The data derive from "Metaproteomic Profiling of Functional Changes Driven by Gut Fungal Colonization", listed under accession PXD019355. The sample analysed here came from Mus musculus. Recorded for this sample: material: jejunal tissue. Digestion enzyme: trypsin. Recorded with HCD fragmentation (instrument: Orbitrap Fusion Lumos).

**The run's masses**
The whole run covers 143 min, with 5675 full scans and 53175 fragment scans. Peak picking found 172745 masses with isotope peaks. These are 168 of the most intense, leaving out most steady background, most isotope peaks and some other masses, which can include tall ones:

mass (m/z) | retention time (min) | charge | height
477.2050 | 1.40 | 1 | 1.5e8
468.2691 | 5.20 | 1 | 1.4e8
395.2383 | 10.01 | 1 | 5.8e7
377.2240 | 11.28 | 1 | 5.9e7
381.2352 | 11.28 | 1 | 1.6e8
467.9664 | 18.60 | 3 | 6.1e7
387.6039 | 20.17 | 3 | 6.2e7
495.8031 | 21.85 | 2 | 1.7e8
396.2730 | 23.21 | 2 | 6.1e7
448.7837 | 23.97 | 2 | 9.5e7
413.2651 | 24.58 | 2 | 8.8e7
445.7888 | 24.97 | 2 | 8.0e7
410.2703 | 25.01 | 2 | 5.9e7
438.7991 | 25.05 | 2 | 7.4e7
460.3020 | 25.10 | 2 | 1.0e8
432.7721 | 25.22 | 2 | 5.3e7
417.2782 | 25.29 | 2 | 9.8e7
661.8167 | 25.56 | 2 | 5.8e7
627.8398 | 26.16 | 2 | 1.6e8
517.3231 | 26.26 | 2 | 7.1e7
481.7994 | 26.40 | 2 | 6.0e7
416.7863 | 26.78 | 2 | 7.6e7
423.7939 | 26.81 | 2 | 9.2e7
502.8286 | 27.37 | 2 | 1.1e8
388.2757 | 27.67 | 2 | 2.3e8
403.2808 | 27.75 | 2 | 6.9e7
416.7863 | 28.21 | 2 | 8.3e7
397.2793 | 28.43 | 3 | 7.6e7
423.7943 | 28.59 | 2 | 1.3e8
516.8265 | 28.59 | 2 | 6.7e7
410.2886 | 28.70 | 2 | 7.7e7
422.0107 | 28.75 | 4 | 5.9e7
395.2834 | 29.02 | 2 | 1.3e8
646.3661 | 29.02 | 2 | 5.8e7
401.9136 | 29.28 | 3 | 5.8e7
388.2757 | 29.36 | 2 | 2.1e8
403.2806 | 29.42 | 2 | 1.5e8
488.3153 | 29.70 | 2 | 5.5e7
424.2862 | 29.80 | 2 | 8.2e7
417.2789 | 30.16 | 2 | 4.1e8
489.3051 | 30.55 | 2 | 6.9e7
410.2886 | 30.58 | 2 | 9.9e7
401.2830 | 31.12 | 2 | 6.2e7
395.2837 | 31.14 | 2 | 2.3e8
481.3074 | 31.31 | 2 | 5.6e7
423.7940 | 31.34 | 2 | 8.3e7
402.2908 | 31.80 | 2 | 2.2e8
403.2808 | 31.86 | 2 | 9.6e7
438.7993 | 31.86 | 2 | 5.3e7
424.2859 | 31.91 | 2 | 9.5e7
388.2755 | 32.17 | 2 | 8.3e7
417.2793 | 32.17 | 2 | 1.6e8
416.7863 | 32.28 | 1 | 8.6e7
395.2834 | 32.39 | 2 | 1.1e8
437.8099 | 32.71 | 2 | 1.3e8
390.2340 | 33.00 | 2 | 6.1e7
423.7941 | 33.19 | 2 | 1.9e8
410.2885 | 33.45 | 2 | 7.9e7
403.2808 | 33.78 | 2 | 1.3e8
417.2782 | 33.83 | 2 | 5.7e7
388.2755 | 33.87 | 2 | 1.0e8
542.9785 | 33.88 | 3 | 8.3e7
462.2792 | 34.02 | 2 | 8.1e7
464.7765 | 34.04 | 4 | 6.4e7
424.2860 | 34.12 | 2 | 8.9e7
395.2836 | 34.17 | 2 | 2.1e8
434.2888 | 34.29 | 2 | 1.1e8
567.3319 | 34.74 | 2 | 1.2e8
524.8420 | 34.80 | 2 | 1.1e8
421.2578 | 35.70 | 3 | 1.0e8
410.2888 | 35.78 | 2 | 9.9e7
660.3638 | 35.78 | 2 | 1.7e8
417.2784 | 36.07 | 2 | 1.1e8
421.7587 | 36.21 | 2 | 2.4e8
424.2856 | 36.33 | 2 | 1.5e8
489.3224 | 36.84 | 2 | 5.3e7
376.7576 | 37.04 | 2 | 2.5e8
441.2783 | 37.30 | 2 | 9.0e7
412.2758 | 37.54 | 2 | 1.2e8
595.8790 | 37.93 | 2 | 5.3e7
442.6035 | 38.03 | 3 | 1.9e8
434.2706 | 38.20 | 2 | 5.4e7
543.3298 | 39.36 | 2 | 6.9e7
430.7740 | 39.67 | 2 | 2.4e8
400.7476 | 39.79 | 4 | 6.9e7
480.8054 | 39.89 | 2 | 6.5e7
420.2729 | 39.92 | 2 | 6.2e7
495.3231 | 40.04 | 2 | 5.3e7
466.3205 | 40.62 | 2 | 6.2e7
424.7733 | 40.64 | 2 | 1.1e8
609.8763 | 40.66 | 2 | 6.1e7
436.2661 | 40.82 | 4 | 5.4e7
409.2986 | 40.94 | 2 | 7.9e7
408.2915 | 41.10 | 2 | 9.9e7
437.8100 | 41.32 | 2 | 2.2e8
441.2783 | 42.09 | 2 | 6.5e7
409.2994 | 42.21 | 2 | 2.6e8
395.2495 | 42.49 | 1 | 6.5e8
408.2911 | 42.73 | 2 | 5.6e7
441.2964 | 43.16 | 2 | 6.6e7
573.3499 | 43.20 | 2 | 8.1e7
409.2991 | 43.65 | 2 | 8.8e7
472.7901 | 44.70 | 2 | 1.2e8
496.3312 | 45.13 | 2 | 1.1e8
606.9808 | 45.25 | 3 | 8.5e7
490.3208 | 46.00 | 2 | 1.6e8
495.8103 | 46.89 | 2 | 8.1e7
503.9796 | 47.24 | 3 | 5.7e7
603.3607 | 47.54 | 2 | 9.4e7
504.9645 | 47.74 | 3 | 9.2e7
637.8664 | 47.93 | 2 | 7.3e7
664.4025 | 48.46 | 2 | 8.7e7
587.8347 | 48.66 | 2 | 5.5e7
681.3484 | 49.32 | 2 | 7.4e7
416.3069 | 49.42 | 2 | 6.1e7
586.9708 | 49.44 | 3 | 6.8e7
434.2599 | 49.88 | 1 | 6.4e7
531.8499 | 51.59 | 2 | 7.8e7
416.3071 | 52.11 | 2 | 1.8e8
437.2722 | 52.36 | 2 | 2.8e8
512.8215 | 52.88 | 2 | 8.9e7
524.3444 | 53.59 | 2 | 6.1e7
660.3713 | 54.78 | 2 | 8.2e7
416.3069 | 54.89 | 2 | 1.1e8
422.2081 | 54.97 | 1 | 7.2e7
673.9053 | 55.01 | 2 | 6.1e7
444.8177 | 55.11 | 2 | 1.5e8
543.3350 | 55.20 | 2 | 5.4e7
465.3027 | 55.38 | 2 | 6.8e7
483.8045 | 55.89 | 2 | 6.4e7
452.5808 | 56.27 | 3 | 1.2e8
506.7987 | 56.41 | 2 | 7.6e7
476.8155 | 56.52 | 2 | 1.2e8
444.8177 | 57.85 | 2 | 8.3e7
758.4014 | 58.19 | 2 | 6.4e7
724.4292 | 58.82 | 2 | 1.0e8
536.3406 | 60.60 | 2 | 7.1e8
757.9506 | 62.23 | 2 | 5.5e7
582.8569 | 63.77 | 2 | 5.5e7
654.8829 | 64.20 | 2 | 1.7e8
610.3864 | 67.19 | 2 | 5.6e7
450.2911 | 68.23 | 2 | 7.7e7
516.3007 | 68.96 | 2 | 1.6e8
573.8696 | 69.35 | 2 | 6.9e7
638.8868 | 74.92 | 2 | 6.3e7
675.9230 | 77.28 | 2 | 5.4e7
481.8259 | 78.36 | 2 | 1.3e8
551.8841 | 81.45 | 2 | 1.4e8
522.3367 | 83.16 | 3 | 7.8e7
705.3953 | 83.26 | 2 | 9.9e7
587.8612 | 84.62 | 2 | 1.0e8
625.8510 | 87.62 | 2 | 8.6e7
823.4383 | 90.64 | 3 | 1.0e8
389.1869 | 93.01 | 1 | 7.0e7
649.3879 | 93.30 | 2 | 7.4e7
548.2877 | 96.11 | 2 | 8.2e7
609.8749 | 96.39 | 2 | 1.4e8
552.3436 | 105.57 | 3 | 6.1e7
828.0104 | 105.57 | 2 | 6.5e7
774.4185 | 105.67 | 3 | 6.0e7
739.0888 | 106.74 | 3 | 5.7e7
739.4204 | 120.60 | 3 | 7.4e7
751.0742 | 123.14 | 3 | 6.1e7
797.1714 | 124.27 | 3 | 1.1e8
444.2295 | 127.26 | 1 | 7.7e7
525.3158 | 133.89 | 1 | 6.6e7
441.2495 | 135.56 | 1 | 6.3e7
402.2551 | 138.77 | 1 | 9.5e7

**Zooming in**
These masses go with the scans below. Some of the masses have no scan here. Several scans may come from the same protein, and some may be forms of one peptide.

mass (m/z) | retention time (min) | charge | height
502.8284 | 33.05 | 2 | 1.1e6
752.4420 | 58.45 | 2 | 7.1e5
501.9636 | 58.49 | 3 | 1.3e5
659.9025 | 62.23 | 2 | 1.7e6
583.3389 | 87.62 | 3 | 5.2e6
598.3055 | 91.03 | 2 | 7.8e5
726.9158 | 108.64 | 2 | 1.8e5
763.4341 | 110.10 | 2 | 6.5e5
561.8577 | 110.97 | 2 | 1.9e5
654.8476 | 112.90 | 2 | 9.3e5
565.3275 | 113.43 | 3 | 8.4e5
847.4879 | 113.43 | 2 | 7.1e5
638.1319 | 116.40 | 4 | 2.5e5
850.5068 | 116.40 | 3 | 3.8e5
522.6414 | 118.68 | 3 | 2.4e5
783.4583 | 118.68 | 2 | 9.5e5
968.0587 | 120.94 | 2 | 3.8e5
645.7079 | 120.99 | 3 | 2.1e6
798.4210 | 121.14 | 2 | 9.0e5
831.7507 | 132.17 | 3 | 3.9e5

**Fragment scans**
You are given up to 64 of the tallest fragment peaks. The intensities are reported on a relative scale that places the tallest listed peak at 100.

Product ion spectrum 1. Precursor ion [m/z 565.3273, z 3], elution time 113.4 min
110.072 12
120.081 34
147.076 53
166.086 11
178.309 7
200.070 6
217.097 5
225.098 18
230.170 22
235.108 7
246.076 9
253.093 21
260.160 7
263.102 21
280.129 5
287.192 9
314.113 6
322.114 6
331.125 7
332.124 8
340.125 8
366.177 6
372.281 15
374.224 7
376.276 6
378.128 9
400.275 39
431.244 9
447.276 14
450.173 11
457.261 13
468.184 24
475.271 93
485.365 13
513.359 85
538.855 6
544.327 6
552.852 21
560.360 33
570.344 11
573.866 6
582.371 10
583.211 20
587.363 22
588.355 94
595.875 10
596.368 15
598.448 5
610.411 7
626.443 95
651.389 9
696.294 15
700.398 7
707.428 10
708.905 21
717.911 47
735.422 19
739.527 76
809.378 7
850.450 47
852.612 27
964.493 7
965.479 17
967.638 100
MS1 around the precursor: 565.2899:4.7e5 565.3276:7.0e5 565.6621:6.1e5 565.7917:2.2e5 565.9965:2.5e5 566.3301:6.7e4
Fragment annotation:
147.08: y1 +Q
260.16: y2 +I
287.19: b1 +[TMT6plex]-G
400.28: b2 +L
513.36: b3 +I
626.44: b4 +L
739.53: b5 +L
852.61: b6 +I
967.64: b7 +D
552.85: b8++ +H
596.37: b9++ +S
717.91: b11++ +QD
587.36: b9-H2O++
651.39: b10-H2O++
708.91: b11-H2O++
372.28: a2
485.37: a3
598.45: a4
225.10: int. HS
253.09: int. DH
322.11: int. DHS-H2O
331.13: int. SQD
340.13: int. DHS
366.18: int. IDH
468.18: int. DHSQ
110.07: imm. H
230.17: tag ion
Ranking:
* [TMT6plex]-GLILLIDHSQDIQ (confidence 0.99)
From: Microsomal triglyceride transfer protein large subunit (Mttp, O08601)

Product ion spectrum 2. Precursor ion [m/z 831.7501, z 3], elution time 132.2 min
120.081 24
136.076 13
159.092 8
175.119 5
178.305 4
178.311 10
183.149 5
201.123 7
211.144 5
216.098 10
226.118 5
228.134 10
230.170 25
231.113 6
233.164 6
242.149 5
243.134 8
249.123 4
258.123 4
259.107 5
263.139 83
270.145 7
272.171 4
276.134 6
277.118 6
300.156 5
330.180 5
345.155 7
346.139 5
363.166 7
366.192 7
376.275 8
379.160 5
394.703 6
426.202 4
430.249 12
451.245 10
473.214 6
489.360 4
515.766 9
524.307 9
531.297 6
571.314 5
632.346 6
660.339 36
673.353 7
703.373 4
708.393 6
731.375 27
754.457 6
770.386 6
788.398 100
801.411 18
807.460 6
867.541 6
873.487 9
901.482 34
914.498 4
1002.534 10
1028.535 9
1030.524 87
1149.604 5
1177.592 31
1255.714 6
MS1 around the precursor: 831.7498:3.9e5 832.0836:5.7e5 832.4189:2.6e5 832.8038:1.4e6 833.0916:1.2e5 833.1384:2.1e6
Fragment annotation:
263.14: y2 +PF
426.20: y3 +Y
430.25: b2 +[TMT6plex]-AE
531.30: b3 +T
660.34: b4 +E
731.38: b5 +A
788.40: b6 +G
901.48: b7 +L
1030.52: b8 +E
1177.59: b9 +F
770.39: b6-H2O
632.35: a4
873.49: a7
1002.53: a8
1149.60: a9
201.12: int. IS
216.10: int. SQ
228.13: int. VQ
242.15: int. AGL
243.13: int. LE
249.12: int. EF-CO
259.11: int. EF-H2O
276.13: int. QF
277.12: int. EF
300.16: int. GLE
345.16: int. QFS-H2O
363.17: int. QFS
379.16: int. SQY
120.08: imm. F
136.08: imm. Y
230.17: tag ion
Ranking:
* [TMT6plex]-AETEAGLEFISTVQFSQYPF (confidence 0.99)
From: Microsomal triglyceride transfer protein large subunit (Mttp, O08601)

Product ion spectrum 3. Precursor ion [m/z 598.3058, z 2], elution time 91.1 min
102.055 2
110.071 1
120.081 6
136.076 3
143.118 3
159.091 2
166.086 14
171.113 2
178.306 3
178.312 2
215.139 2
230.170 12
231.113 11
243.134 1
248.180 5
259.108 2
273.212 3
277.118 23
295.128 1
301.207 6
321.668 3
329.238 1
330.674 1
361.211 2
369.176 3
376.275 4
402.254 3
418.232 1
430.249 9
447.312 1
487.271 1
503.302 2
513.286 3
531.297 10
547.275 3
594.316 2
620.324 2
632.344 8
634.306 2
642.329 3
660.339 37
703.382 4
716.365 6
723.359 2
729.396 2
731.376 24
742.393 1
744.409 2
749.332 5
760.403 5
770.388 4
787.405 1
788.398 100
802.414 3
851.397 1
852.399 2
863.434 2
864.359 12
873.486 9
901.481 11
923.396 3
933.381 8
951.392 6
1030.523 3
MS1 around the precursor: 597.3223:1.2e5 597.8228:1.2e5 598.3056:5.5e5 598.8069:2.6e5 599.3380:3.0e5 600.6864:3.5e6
Relative to scan 2, this peptide measures about 1297.63 Da lighter. Recurring here: scan 2's b2, b3, b4, b5, b6, b7 and b8.
Fragment annotation:
166.09: y1 +F
295.13: y2 +E
301.21: b1 +[TMT6plex]-A
430.25: b2 +E
531.30: b3 +T
660.34: b4 +E
731.38: b5 +A
788.40: b6 +G
901.48: b7 +L
1030.52: b8 +E
277.12: y2-H2O
513.29: b3-H2O
642.33: b4-H2O
770.39: b6-H2O
273.21: a1
402.25: a2
503.30: a3
632.34: a4
703.38: a5
760.40: a6
873.49: a7
143.12: int. GL-CO
171.11: int. GL
215.14: int. LE-CO
243.13: int. LE
102.06: imm. E
120.08: imm. F
230.17: tag ion
Ranking:
* [TMT6plex]-AETEAGLEF (confidence 0.99)
From: Microsomal triglyceride transfer protein large subunit (Mttp, O08601)

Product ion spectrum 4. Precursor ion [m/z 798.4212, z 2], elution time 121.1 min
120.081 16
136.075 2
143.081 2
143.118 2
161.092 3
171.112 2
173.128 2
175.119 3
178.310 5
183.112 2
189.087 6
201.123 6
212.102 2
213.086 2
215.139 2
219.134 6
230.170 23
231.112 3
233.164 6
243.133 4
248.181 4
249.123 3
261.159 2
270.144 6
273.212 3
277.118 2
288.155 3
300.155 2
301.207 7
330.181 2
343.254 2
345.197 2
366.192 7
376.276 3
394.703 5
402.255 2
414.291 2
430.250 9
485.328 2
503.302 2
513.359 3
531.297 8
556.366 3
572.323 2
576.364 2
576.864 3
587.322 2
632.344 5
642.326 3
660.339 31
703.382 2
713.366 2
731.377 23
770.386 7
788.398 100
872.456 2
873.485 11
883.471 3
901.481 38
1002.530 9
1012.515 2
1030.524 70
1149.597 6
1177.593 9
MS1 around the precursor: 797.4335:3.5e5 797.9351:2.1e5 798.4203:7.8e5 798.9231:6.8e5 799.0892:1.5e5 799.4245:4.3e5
Compared with scan 3, this peptide measures about 400.23 Da heavier. Shared peaks include that scan's b1, b2, b3, b4, b5, b6, b7 and b8.
Fragment annotation:
219.13: y2 +TV
301.21: b1 +[TMT6plex]-A
430.25: b2 +E
531.30: b3 +T
660.34: b4 +E
731.38: b5 +A
788.40: b6 +G
901.48: b7 +L
1030.52: b8 +E
1177.59: b9 +F
201.12: y2-H2O
288.16: y3-H2O
642.33: b4-H2O
713.37: b5-H2O
770.39: b6-H2O
883.47: b7-H2O
1012.52: b8-H2O
273.21: a1
402.26: a2
503.30: a3
632.34: a4
703.38: a5
873.49: a7
1002.53: a8
1149.60: a9
143.12: int. GL-CO
161.09: int. ST-CO
171.11: int. GL
189.09: int. ST
215.14: int. LE-CO
233.16: int. FI-CO
243.13: int. LE
249.12: int. EF-CO
261.16: int. FI
277.12: int. EF
300.16: int. GLE
120.08: imm. F
230.17: tag ion
Ranking:
* [TMT6plex]-AETEAGLEFISTV (confidence 0.99)
From: Microsomal triglyceride transfer protein large subunit (Mttp, O08601)

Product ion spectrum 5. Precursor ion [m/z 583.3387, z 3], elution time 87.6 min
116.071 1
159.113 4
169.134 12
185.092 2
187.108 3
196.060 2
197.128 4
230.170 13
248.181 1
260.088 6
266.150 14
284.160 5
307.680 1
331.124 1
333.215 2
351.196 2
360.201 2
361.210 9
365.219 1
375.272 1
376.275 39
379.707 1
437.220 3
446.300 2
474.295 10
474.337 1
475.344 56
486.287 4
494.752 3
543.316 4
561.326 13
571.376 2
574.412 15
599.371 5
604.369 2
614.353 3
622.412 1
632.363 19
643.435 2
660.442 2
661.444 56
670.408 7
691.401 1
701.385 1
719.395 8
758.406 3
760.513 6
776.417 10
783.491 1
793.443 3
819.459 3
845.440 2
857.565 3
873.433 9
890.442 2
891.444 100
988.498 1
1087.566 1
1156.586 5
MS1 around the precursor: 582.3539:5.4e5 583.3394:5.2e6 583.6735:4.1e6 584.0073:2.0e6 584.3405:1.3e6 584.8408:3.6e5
Fragment annotation:
376.28: y1 +K[TMT6plex]
475.34: y2 +V
574.41: y3 +V
661.44: y4 +S
760.51: y5 +V
857.57: y6 +P
361.21: b1 +[TMT6plex]-M
474.30: b2 +L
561.33: b3 +S
632.36: b4 +A
719.40: b5 +S
776.42: b6 +G
891.44: b7 +D
988.50: b8 +P
1087.57: b9 +V
643.44: y4-H2O
543.32: b3-H2O
614.35: b4-H2O
701.39: b5-H2O
758.41: b6-H2O
873.43: b7-H2O
1156.59: b10-H2O
333.22: a1
446.30: a2
604.37: a4
691.40: a5
159.11: int. VS-CO
169.13: int. PV-CO
187.11: int. VS
197.13: int. PV
260.09: int. SGD
266.15: int. PVS-H2O
284.16: int. PVS
331.12: int. ASGD
230.17: tag ion
Ranking:
* [TMT6plex]-MLSASGDPVSVVK[TMT6plex] (confidence 0.99)
From: Microsomal triglyceride transfer protein large subunit (Mttp, O08601)

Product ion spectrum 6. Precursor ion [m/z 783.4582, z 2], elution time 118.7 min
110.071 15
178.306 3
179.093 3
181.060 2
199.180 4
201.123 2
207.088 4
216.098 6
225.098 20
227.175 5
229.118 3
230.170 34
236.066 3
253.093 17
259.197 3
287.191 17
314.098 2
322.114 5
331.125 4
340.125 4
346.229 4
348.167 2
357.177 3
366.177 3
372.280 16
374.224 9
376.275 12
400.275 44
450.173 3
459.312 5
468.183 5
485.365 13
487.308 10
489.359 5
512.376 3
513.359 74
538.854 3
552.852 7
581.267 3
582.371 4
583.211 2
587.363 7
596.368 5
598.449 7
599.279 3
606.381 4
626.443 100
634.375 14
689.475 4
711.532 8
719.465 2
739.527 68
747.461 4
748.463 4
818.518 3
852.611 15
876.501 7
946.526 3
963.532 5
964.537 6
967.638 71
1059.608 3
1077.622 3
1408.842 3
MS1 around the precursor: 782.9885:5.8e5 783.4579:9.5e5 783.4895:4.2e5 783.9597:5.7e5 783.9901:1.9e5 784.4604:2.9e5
Against scan 1, this peptide measures about 128.06 Da lighter. The peaks in common include that scan's b2, b3, b4, b5, b6, b7, b8++ and b9++.
Fragment annotation:
599.28: y5
287.19: b1 +[TMT6plex]-G
400.28: b2 +L
513.36: b3 +I
626.44: b4 +L
739.53: b5 +L
852.61: b6 +I
967.64: b7 +D
552.85: b8++ +H
596.37: b9++ +S
229.12: y2-H2O
357.18: y3-H2O
581.27: y5-H2O
587.36: b9-H2O++
259.20: a1
372.28: a2
485.37: a3
598.45: a4
711.53: a5
199.18: int. LI-CO
207.09: int. HS-H2O
216.10: int. SQ
225.10: int. HS
227.18: int. LI
253.09: int. DH
322.11: int. DHS-H2O
331.13: int. SQD
340.13: int. DHS
366.18: int. IDH
468.18: int. DHSQ
110.07: imm. H
230.17: tag ion
Ranking:
* [TMT6plex]-GLILLIDHSQDI (confidence 0.99)
From: Microsomal triglyceride transfer protein large subunit (Mttp, O08601)

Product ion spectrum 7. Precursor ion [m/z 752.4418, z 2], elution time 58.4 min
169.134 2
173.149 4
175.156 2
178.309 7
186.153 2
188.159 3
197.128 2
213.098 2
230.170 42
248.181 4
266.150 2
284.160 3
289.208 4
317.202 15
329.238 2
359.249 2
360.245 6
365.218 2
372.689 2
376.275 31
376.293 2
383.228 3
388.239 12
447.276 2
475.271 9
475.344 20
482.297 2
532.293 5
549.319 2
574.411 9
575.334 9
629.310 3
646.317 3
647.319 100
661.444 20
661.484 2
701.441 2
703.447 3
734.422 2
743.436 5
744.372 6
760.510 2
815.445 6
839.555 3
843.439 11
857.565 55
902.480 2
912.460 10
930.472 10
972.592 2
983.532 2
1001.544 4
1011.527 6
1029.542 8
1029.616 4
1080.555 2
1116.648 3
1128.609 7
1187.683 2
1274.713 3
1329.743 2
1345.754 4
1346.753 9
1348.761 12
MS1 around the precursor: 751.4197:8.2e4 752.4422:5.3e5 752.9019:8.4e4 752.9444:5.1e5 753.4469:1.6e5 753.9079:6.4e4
Compared with scan 5, this peptide measures about 244.13 Da lighter. Recurring here: that scan's y1, y2, y3, y4, y5 and y6. Shifted by that mass: scan 5's b3 to 317.20 (b1 here), b4 to 388.24 (b2 here), b5 to 475.27 (b3 here), b6 to 532.29 (b4 here), b7 to 647.32 (b5 here).
Fragment annotation:
376.28: y1 +K[TMT6plex]
475.34: y2 +V
574.41: y3 +V
661.44: y4 +S
760.51: y5 +V
857.57: y6 +P
972.59: y7 +D
1029.62: y8 +G
1116.65: y9 +S
1187.68: y10 +A
317.20: b1 +[TMT6plex]-S
388.24: b2 +A
475.27: b3 +S
532.29: b4 +G
647.32: b5 +D
744.37: b6 +P
843.44: b7 +V
930.47: b8 +S
1029.54: b9 +V
1128.61: b10 +V
359.25: y1-NH3
839.56: y6-H2O
629.31: b5-H2O
912.46: b8-H2O
1011.53: b9-H2O
289.21: a1
360.25: a2
447.28: a3
815.45: a7
902.48: a8
1001.54: a9
743.44: precursor-H2O++
169.13: int. PV-CO
197.13: int. PV
266.15: int. PVS-H2O
284.16: int. PVS
383.23: int. PVSV
482.30: int. PVSVV
230.17: tag ion
Ranking:
* [TMT6plex]-SASGDPVSVVK[TMT6plex] (confidence 0.99)
From: Microsomal triglyceride transfer protein large subunit (Mttp, O08601)

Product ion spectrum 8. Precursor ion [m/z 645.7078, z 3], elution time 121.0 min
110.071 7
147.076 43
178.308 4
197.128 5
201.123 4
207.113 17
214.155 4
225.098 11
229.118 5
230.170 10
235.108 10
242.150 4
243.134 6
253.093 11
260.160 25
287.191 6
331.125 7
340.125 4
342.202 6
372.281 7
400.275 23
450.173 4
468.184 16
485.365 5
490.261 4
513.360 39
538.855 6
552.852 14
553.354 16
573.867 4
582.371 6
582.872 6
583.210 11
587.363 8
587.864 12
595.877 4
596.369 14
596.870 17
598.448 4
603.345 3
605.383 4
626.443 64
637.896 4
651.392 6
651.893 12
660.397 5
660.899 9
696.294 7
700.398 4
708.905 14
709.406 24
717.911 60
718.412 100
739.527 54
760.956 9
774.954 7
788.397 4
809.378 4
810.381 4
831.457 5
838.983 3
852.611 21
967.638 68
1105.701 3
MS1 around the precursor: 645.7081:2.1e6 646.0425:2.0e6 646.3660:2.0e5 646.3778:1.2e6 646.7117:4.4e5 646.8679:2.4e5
Against scan 1, the neutral mass is about 241.14 Da heavier. The peaks in common include that scan's b5, b6, b7, b8++, b9++, b11++, y1 and y2.
Fragment annotation:
147.08: y1 +Q
260.16: y2 +L
287.19: b1 +[TMT6plex]-G
400.28: b2 +L
513.36: b3 +I
626.44: b4 +L
739.53: b5 +L
852.61: b6 +I
967.64: b7 +D
552.85: b8++ +H
596.37: b9++ +S
660.40: b10++ +Q
717.91: b11++ +D
242.15: y2-H2O
243.13: y2-NH3
587.36: b9-H2O++
651.39: b10-H2O++
708.91: b11-H2O++
372.28: a2
485.37: a3
598.45: a4
201.12: int. ID-CO
225.10: int. HS
229.12: int. ID
253.09: int. DH
331.13: int. SQD
340.13: int. DHS
342.20: int. LID
468.18: int. DHSQ
110.07: imm. H
230.17: tag ion
553.35: b8++ 13C
596.87: b9++ 13C
709.41: b11-H2O++ 13C
718.41: b11++ 13C
Ranking:
* [TMT6plex]-GLILLIDHSQDIQLQ (confidence 0.99)
From: Microsomal triglyceride transfer protein large subunit (Mttp, O08601)

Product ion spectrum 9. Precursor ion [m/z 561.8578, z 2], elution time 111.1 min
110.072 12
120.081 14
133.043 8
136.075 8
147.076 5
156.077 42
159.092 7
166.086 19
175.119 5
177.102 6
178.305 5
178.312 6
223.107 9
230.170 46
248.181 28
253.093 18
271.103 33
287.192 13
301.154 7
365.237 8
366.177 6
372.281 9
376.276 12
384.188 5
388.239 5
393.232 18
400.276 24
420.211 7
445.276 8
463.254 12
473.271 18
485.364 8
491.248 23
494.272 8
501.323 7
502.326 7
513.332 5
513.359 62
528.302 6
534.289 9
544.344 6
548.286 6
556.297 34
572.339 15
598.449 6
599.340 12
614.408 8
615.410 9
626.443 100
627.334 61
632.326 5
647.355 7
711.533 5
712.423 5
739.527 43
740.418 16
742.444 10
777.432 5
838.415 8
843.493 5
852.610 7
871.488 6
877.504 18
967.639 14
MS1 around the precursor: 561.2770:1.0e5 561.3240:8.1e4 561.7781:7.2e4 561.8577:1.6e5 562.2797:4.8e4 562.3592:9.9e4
Compared with scan 6, the neutral mass is about 443.20 Da lighter. The peaks in common include scan 6's b1, b2, b3, b4, b5, b6 and b7. Shifted by that mass: that scan's y5 to 156.08 (y1 here).
Fragment annotation:
156.08: y1 +H
271.10: y2 +D
384.19: y3 +I
287.19: b1 +[TMT6plex]-G
400.28: b2 +L
513.36: b3 +I
626.44: b4 +L
739.53: b5 +L
852.61: b6 +I
967.64: b7 +D
253.09: y2-H2O
366.18: y3-H2O
372.28: a2
485.36: a3
598.45: a4
711.53: a5
110.07: imm. H
230.17: tag ion
Ranking:
* [TMT6plex]-GLILLIDH (confidence 0.99)
From: Microsomal triglyceride transfer protein large subunit (Mttp, O08601)

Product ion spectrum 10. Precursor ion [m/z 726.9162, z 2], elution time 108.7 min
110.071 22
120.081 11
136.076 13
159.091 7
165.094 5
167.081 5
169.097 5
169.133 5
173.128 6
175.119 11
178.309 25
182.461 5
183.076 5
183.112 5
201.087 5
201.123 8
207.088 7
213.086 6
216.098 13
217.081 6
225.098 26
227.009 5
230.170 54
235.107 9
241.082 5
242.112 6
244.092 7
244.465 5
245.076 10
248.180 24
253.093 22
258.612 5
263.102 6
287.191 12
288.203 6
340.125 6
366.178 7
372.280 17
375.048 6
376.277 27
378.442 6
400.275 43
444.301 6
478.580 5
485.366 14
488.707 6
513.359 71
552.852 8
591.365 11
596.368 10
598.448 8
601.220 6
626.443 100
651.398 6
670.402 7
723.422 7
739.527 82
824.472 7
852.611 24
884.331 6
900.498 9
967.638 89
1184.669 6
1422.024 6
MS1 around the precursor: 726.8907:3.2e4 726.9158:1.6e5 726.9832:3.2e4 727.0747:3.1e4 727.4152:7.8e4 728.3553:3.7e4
Against scan 6, this peptide measures about 113.08 Da lighter. Recurring here: that scan's b2, b3, b4, b5, b6, b7, b8++ and b9++.
Fragment annotation:
601.22: y5
287.19: b1 +[TMT6plex]-G
400.28: b2 +L
513.36: b3 +I
626.44: b4 +L
739.53: b5 +L
852.61: b6 +I
967.64: b7 +D
552.85: b8++ +H
596.37: b9++ +S
244.09: y2-H2O
245.08: y2-NH3
651.40: b10-H2O++
372.28: a2
485.37: a3
598.45: a4
207.09: int. HS-H2O
216.10: int. SQ
225.10: int. HS
253.09: int. DH
340.13: int. DHS
366.18: int. IDH
110.07: imm. H
230.17: tag ion
Ranking:
* [TMT6plex]-GLILLIDHSQD (confidence 0.99)
From: Microsomal triglyceride transfer protein large subunit (Mttp, O08601)

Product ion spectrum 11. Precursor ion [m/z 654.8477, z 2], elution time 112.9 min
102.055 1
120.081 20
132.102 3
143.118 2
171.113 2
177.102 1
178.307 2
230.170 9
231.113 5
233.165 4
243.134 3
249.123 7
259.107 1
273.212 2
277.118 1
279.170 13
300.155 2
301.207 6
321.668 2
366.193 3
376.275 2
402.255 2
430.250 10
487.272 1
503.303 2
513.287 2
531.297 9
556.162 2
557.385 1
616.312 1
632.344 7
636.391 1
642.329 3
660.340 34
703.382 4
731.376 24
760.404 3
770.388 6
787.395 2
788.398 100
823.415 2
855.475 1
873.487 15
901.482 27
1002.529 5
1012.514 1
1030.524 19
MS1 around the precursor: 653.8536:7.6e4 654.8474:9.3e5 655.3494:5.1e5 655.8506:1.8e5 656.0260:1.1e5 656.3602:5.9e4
Compared with scan 3, the neutral mass is about 113.08 Da heavier. Shared peaks include scan 3's b1, b2, b3, b4, b5, b6, b7 and b8. Moved by the same mass: that scan's y1 to 279.17 (y2 here).
Fragment annotation:
132.10: y1 +I
279.17: y2 +F
301.21: b1 +[TMT6plex]-A
430.25: b2 +E
531.30: b3 +T
660.34: b4 +E
731.38: b5 +A
788.40: b6 +G
901.48: b7 +L
1030.52: b8 +E
513.29: b3-H2O
642.33: b4-H2O
770.39: b6-H2O
1012.51: b8-H2O
273.21: a1
402.26: a2
503.30: a3
632.34: a4
703.38: a5
760.40: a6
873.49: a7
1002.53: a8
143.12: int. GL-CO
171.11: int. GL
243.13: int. LE
249.12: int. EF-CO
259.11: int. EF-H2O
277.12: int. EF
300.16: int. GLE
102.06: imm. E
120.08: imm. F
230.17: tag ion
Ranking:
* [TMT6plex]-AETEAGLEFI (confidence 0.99)
From: Microsomal triglyceride transfer protein large subunit (Mttp, O08601)

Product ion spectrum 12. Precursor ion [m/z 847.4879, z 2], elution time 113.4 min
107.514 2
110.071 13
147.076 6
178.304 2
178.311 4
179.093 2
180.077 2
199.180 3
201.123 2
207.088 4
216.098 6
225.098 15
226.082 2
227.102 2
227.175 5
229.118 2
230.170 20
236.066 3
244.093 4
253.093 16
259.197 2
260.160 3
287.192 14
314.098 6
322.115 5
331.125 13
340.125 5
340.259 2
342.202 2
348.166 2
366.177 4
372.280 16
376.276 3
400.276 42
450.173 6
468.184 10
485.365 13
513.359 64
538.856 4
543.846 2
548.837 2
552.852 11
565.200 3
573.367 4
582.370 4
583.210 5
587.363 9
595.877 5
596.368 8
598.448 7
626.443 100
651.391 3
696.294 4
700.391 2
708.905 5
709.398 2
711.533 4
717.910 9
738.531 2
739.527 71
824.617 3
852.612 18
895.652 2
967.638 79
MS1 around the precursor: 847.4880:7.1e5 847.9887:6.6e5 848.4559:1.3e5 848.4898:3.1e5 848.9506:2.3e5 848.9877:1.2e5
The same neutral mass as scan 1, at another charge and at about the same time. Recurring here: that scan's b5, b6, b7, b8++, b9++, b11++, y1 and y2.
Fragment annotation:
147.08: y1 +Q
260.16: y2 +I
287.19: b1 +[TMT6plex]-G
400.28: b2 +L
513.36: b3 +I
626.44: b4 +L
739.53: b5 +L
852.61: b6 +I
967.64: b7 +D
552.85: b8++ +H
596.37: b9++ +S
717.91: b11++ +QD
543.85: b8-H2O++
587.36: b9-H2O++
651.39: b10-H2O++
708.91: b11-H2O++
709.40: b11-NH3++
259.20: a1
372.28: a2
485.37: a3
598.45: a4
711.53: a5
824.62: a6
199.18: int. LI-CO
201.12: int. ID-CO
207.09: int. HS-H2O
216.10: int. SQ
225.10: int. HS
227.18: int. LI
229.12: int. ID
244.09: int. QD
253.09: int. DH
322.12: int. DHS-H2O
331.13: int. SQD
340.13: int. DHS
340.26: int. LIL
342.20: int. LID
366.18: int. IDH
468.18: int. DHSQ
110.07: imm. H
230.17: tag ion
Ranking:
* [TMT6plex]-GLILLIDHSQDIQ (confidence 0.99)
From: Microsomal triglyceride transfer protein large subunit (Mttp, O08601)

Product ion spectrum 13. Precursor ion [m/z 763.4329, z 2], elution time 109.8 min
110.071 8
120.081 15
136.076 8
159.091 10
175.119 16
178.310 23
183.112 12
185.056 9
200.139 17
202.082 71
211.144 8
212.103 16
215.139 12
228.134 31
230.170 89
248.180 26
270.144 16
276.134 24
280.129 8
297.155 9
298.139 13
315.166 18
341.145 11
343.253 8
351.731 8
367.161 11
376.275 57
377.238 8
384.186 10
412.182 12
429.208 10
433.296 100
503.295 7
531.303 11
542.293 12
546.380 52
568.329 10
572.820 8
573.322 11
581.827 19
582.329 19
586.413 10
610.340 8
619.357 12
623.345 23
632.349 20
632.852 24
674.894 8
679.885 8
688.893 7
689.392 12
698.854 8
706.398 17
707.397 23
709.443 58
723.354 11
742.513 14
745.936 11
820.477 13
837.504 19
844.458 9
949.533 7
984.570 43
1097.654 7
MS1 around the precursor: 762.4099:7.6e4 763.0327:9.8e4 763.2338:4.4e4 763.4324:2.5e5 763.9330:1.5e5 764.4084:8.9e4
Fragment annotation:
376.28: y1 +K[TMT6plex]
433.30: y2 +G
546.38: y3 +I
709.44: y4 +Y
837.50: y5 +Q
984.57: y6 +F
1097.65: y7 +I
202.08: b2 +SN
315.17: b3 +L
429.21: b4 +N
542.29: b5 +I
820.48: y5-NH3
185.06: b2-NH3
297.16: b3-H2O
298.14: b3-NH3
412.18: b4-NH3
200.14: int. NL-CO
228.13: int. NL
276.13: int. FQ
120.08: imm. F
136.08: imm. Y
230.17: tag ion
Ranking:
* SNLNIFQYIGK[TMT6plex] (confidence 0.99)
From: Microsomal triglyceride transfer protein large subunit (Mttp, O08601)

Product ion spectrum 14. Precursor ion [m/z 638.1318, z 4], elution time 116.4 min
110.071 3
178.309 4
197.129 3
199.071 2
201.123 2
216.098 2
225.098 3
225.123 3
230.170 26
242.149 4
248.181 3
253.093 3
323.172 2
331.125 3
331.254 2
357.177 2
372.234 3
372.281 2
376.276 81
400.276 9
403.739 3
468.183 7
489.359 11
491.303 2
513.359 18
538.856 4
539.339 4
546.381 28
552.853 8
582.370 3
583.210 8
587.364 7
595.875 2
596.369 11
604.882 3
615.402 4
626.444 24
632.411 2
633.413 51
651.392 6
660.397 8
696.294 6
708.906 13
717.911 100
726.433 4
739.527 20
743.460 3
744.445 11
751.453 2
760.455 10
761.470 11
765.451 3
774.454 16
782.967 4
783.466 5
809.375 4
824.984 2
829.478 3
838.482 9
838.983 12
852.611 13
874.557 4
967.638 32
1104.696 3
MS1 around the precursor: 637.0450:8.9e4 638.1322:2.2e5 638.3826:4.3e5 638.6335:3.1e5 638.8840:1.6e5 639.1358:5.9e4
Relative to scan 8, this peptide measures about 614.40 Da heavier. Recurring here: that scan's b4, b5, b6, b7, b8++, b9++, b10++ and b11++. Moved by the same mass: scan 8's y1 to 761.47 (y5 here), y2 to 874.56 (y6 here).
Fragment annotation:
376.28: y1 +K[TMT6plex]
489.36: y2 +L
546.38: y3 +G
633.41: y4 +S
761.47: y5 +Q
874.56: y6 +L
400.28: b2 +[TMT6plex]-GL
513.36: b3 +I
626.44: b4 +L
739.53: b5 +L
852.61: b6 +I
967.64: b7 +D
1104.70: b8 +H
552.85: b8++
596.37: b9++ +S
660.40: b10++ +Q
717.91: b11++ +D
774.45: b12++ +I
838.48: b13++ +Q
615.40: y4-H2O
743.46: y5-H2O
744.45: y5-NH3
372.23: y5-H2O++
587.36: b9-H2O++
651.39: b10-H2O++
708.91: b11-H2O++
765.45: b12-H2O++
829.48: b13-H2O++
372.28: a2
216.10: int. SQ
225.10: int. HS
242.15: int. IQ
253.09: int. DH
331.13: int. SQD
357.18: int. QDI
468.18: int. DHSQ
110.07: imm. H
230.17: tag ion
838.98: b13++ 13C
Ranking:
* [TMT6plex]-GLILLIDHSQDIQLQSGLK[TMT6plex] (confidence 0.99)
From: Microsomal triglyceride transfer protein large subunit (Mttp, O08601)

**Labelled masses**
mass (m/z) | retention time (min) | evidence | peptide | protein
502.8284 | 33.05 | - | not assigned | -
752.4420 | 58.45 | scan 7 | [TMT6plex]-SASGDPVSVVK[TMT6plex] | Mttp
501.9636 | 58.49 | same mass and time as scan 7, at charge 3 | [TMT6plex]-SASGDPVSVVK[TMT6plex] | Mttp
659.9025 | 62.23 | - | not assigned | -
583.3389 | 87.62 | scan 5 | [TMT6plex]-MLSASGDPVSVVK[TMT6plex] | Mttp
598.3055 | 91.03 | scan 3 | [TMT6plex]-AETEAGLEF | Mttp
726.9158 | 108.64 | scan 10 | [TMT6plex]-GLILLIDHSQD | Mttp
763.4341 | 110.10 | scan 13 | SNLNIFQYIGK[TMT6plex] | Mttp
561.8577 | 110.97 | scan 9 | [TMT6plex]-GLILLIDH | Mttp
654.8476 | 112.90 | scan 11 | [TMT6plex]-AETEAGLEFI | Mttp
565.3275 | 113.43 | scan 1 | [TMT6plex]-GLILLIDHSQDIQ | Mttp
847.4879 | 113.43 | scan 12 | [TMT6plex]-GLILLIDHSQDIQ | Mttp
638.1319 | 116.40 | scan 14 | [TMT6plex]-GLILLIDHSQDIQLQSGLK[TMT6plex] | Mttp
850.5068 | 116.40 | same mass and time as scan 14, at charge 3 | [TMT6plex]-GLILLIDHSQDIQLQSGLK[TMT6plex] | Mttp
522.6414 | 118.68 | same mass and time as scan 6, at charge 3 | [TMT6plex]-GLILLIDHSQDI | Mttp
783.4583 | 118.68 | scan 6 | [TMT6plex]-GLILLIDHSQDI | Mttp
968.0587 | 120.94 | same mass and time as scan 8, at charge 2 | [TMT6plex]-GLILLIDHSQDIQLQ | Mttp
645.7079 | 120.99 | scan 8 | [TMT6plex]-GLILLIDHSQDIQLQ | Mttp
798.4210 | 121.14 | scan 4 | [TMT6plex]-AETEAGLEFISTV | Mttp
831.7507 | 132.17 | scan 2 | [TMT6plex]-AETEAGLEFISTVQFSQYPF | Mttp

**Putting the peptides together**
- Scans 1, 2, 3, 4, 5, 6, 7, 8, 9, 10, 11, 12, 13 and 14: 13 peptides of Microsomal triglyceride transfer protein large subunit (Mttp, O08601). These scans cover residues 645-655, 716-747 and 804-823 of its 894 residues.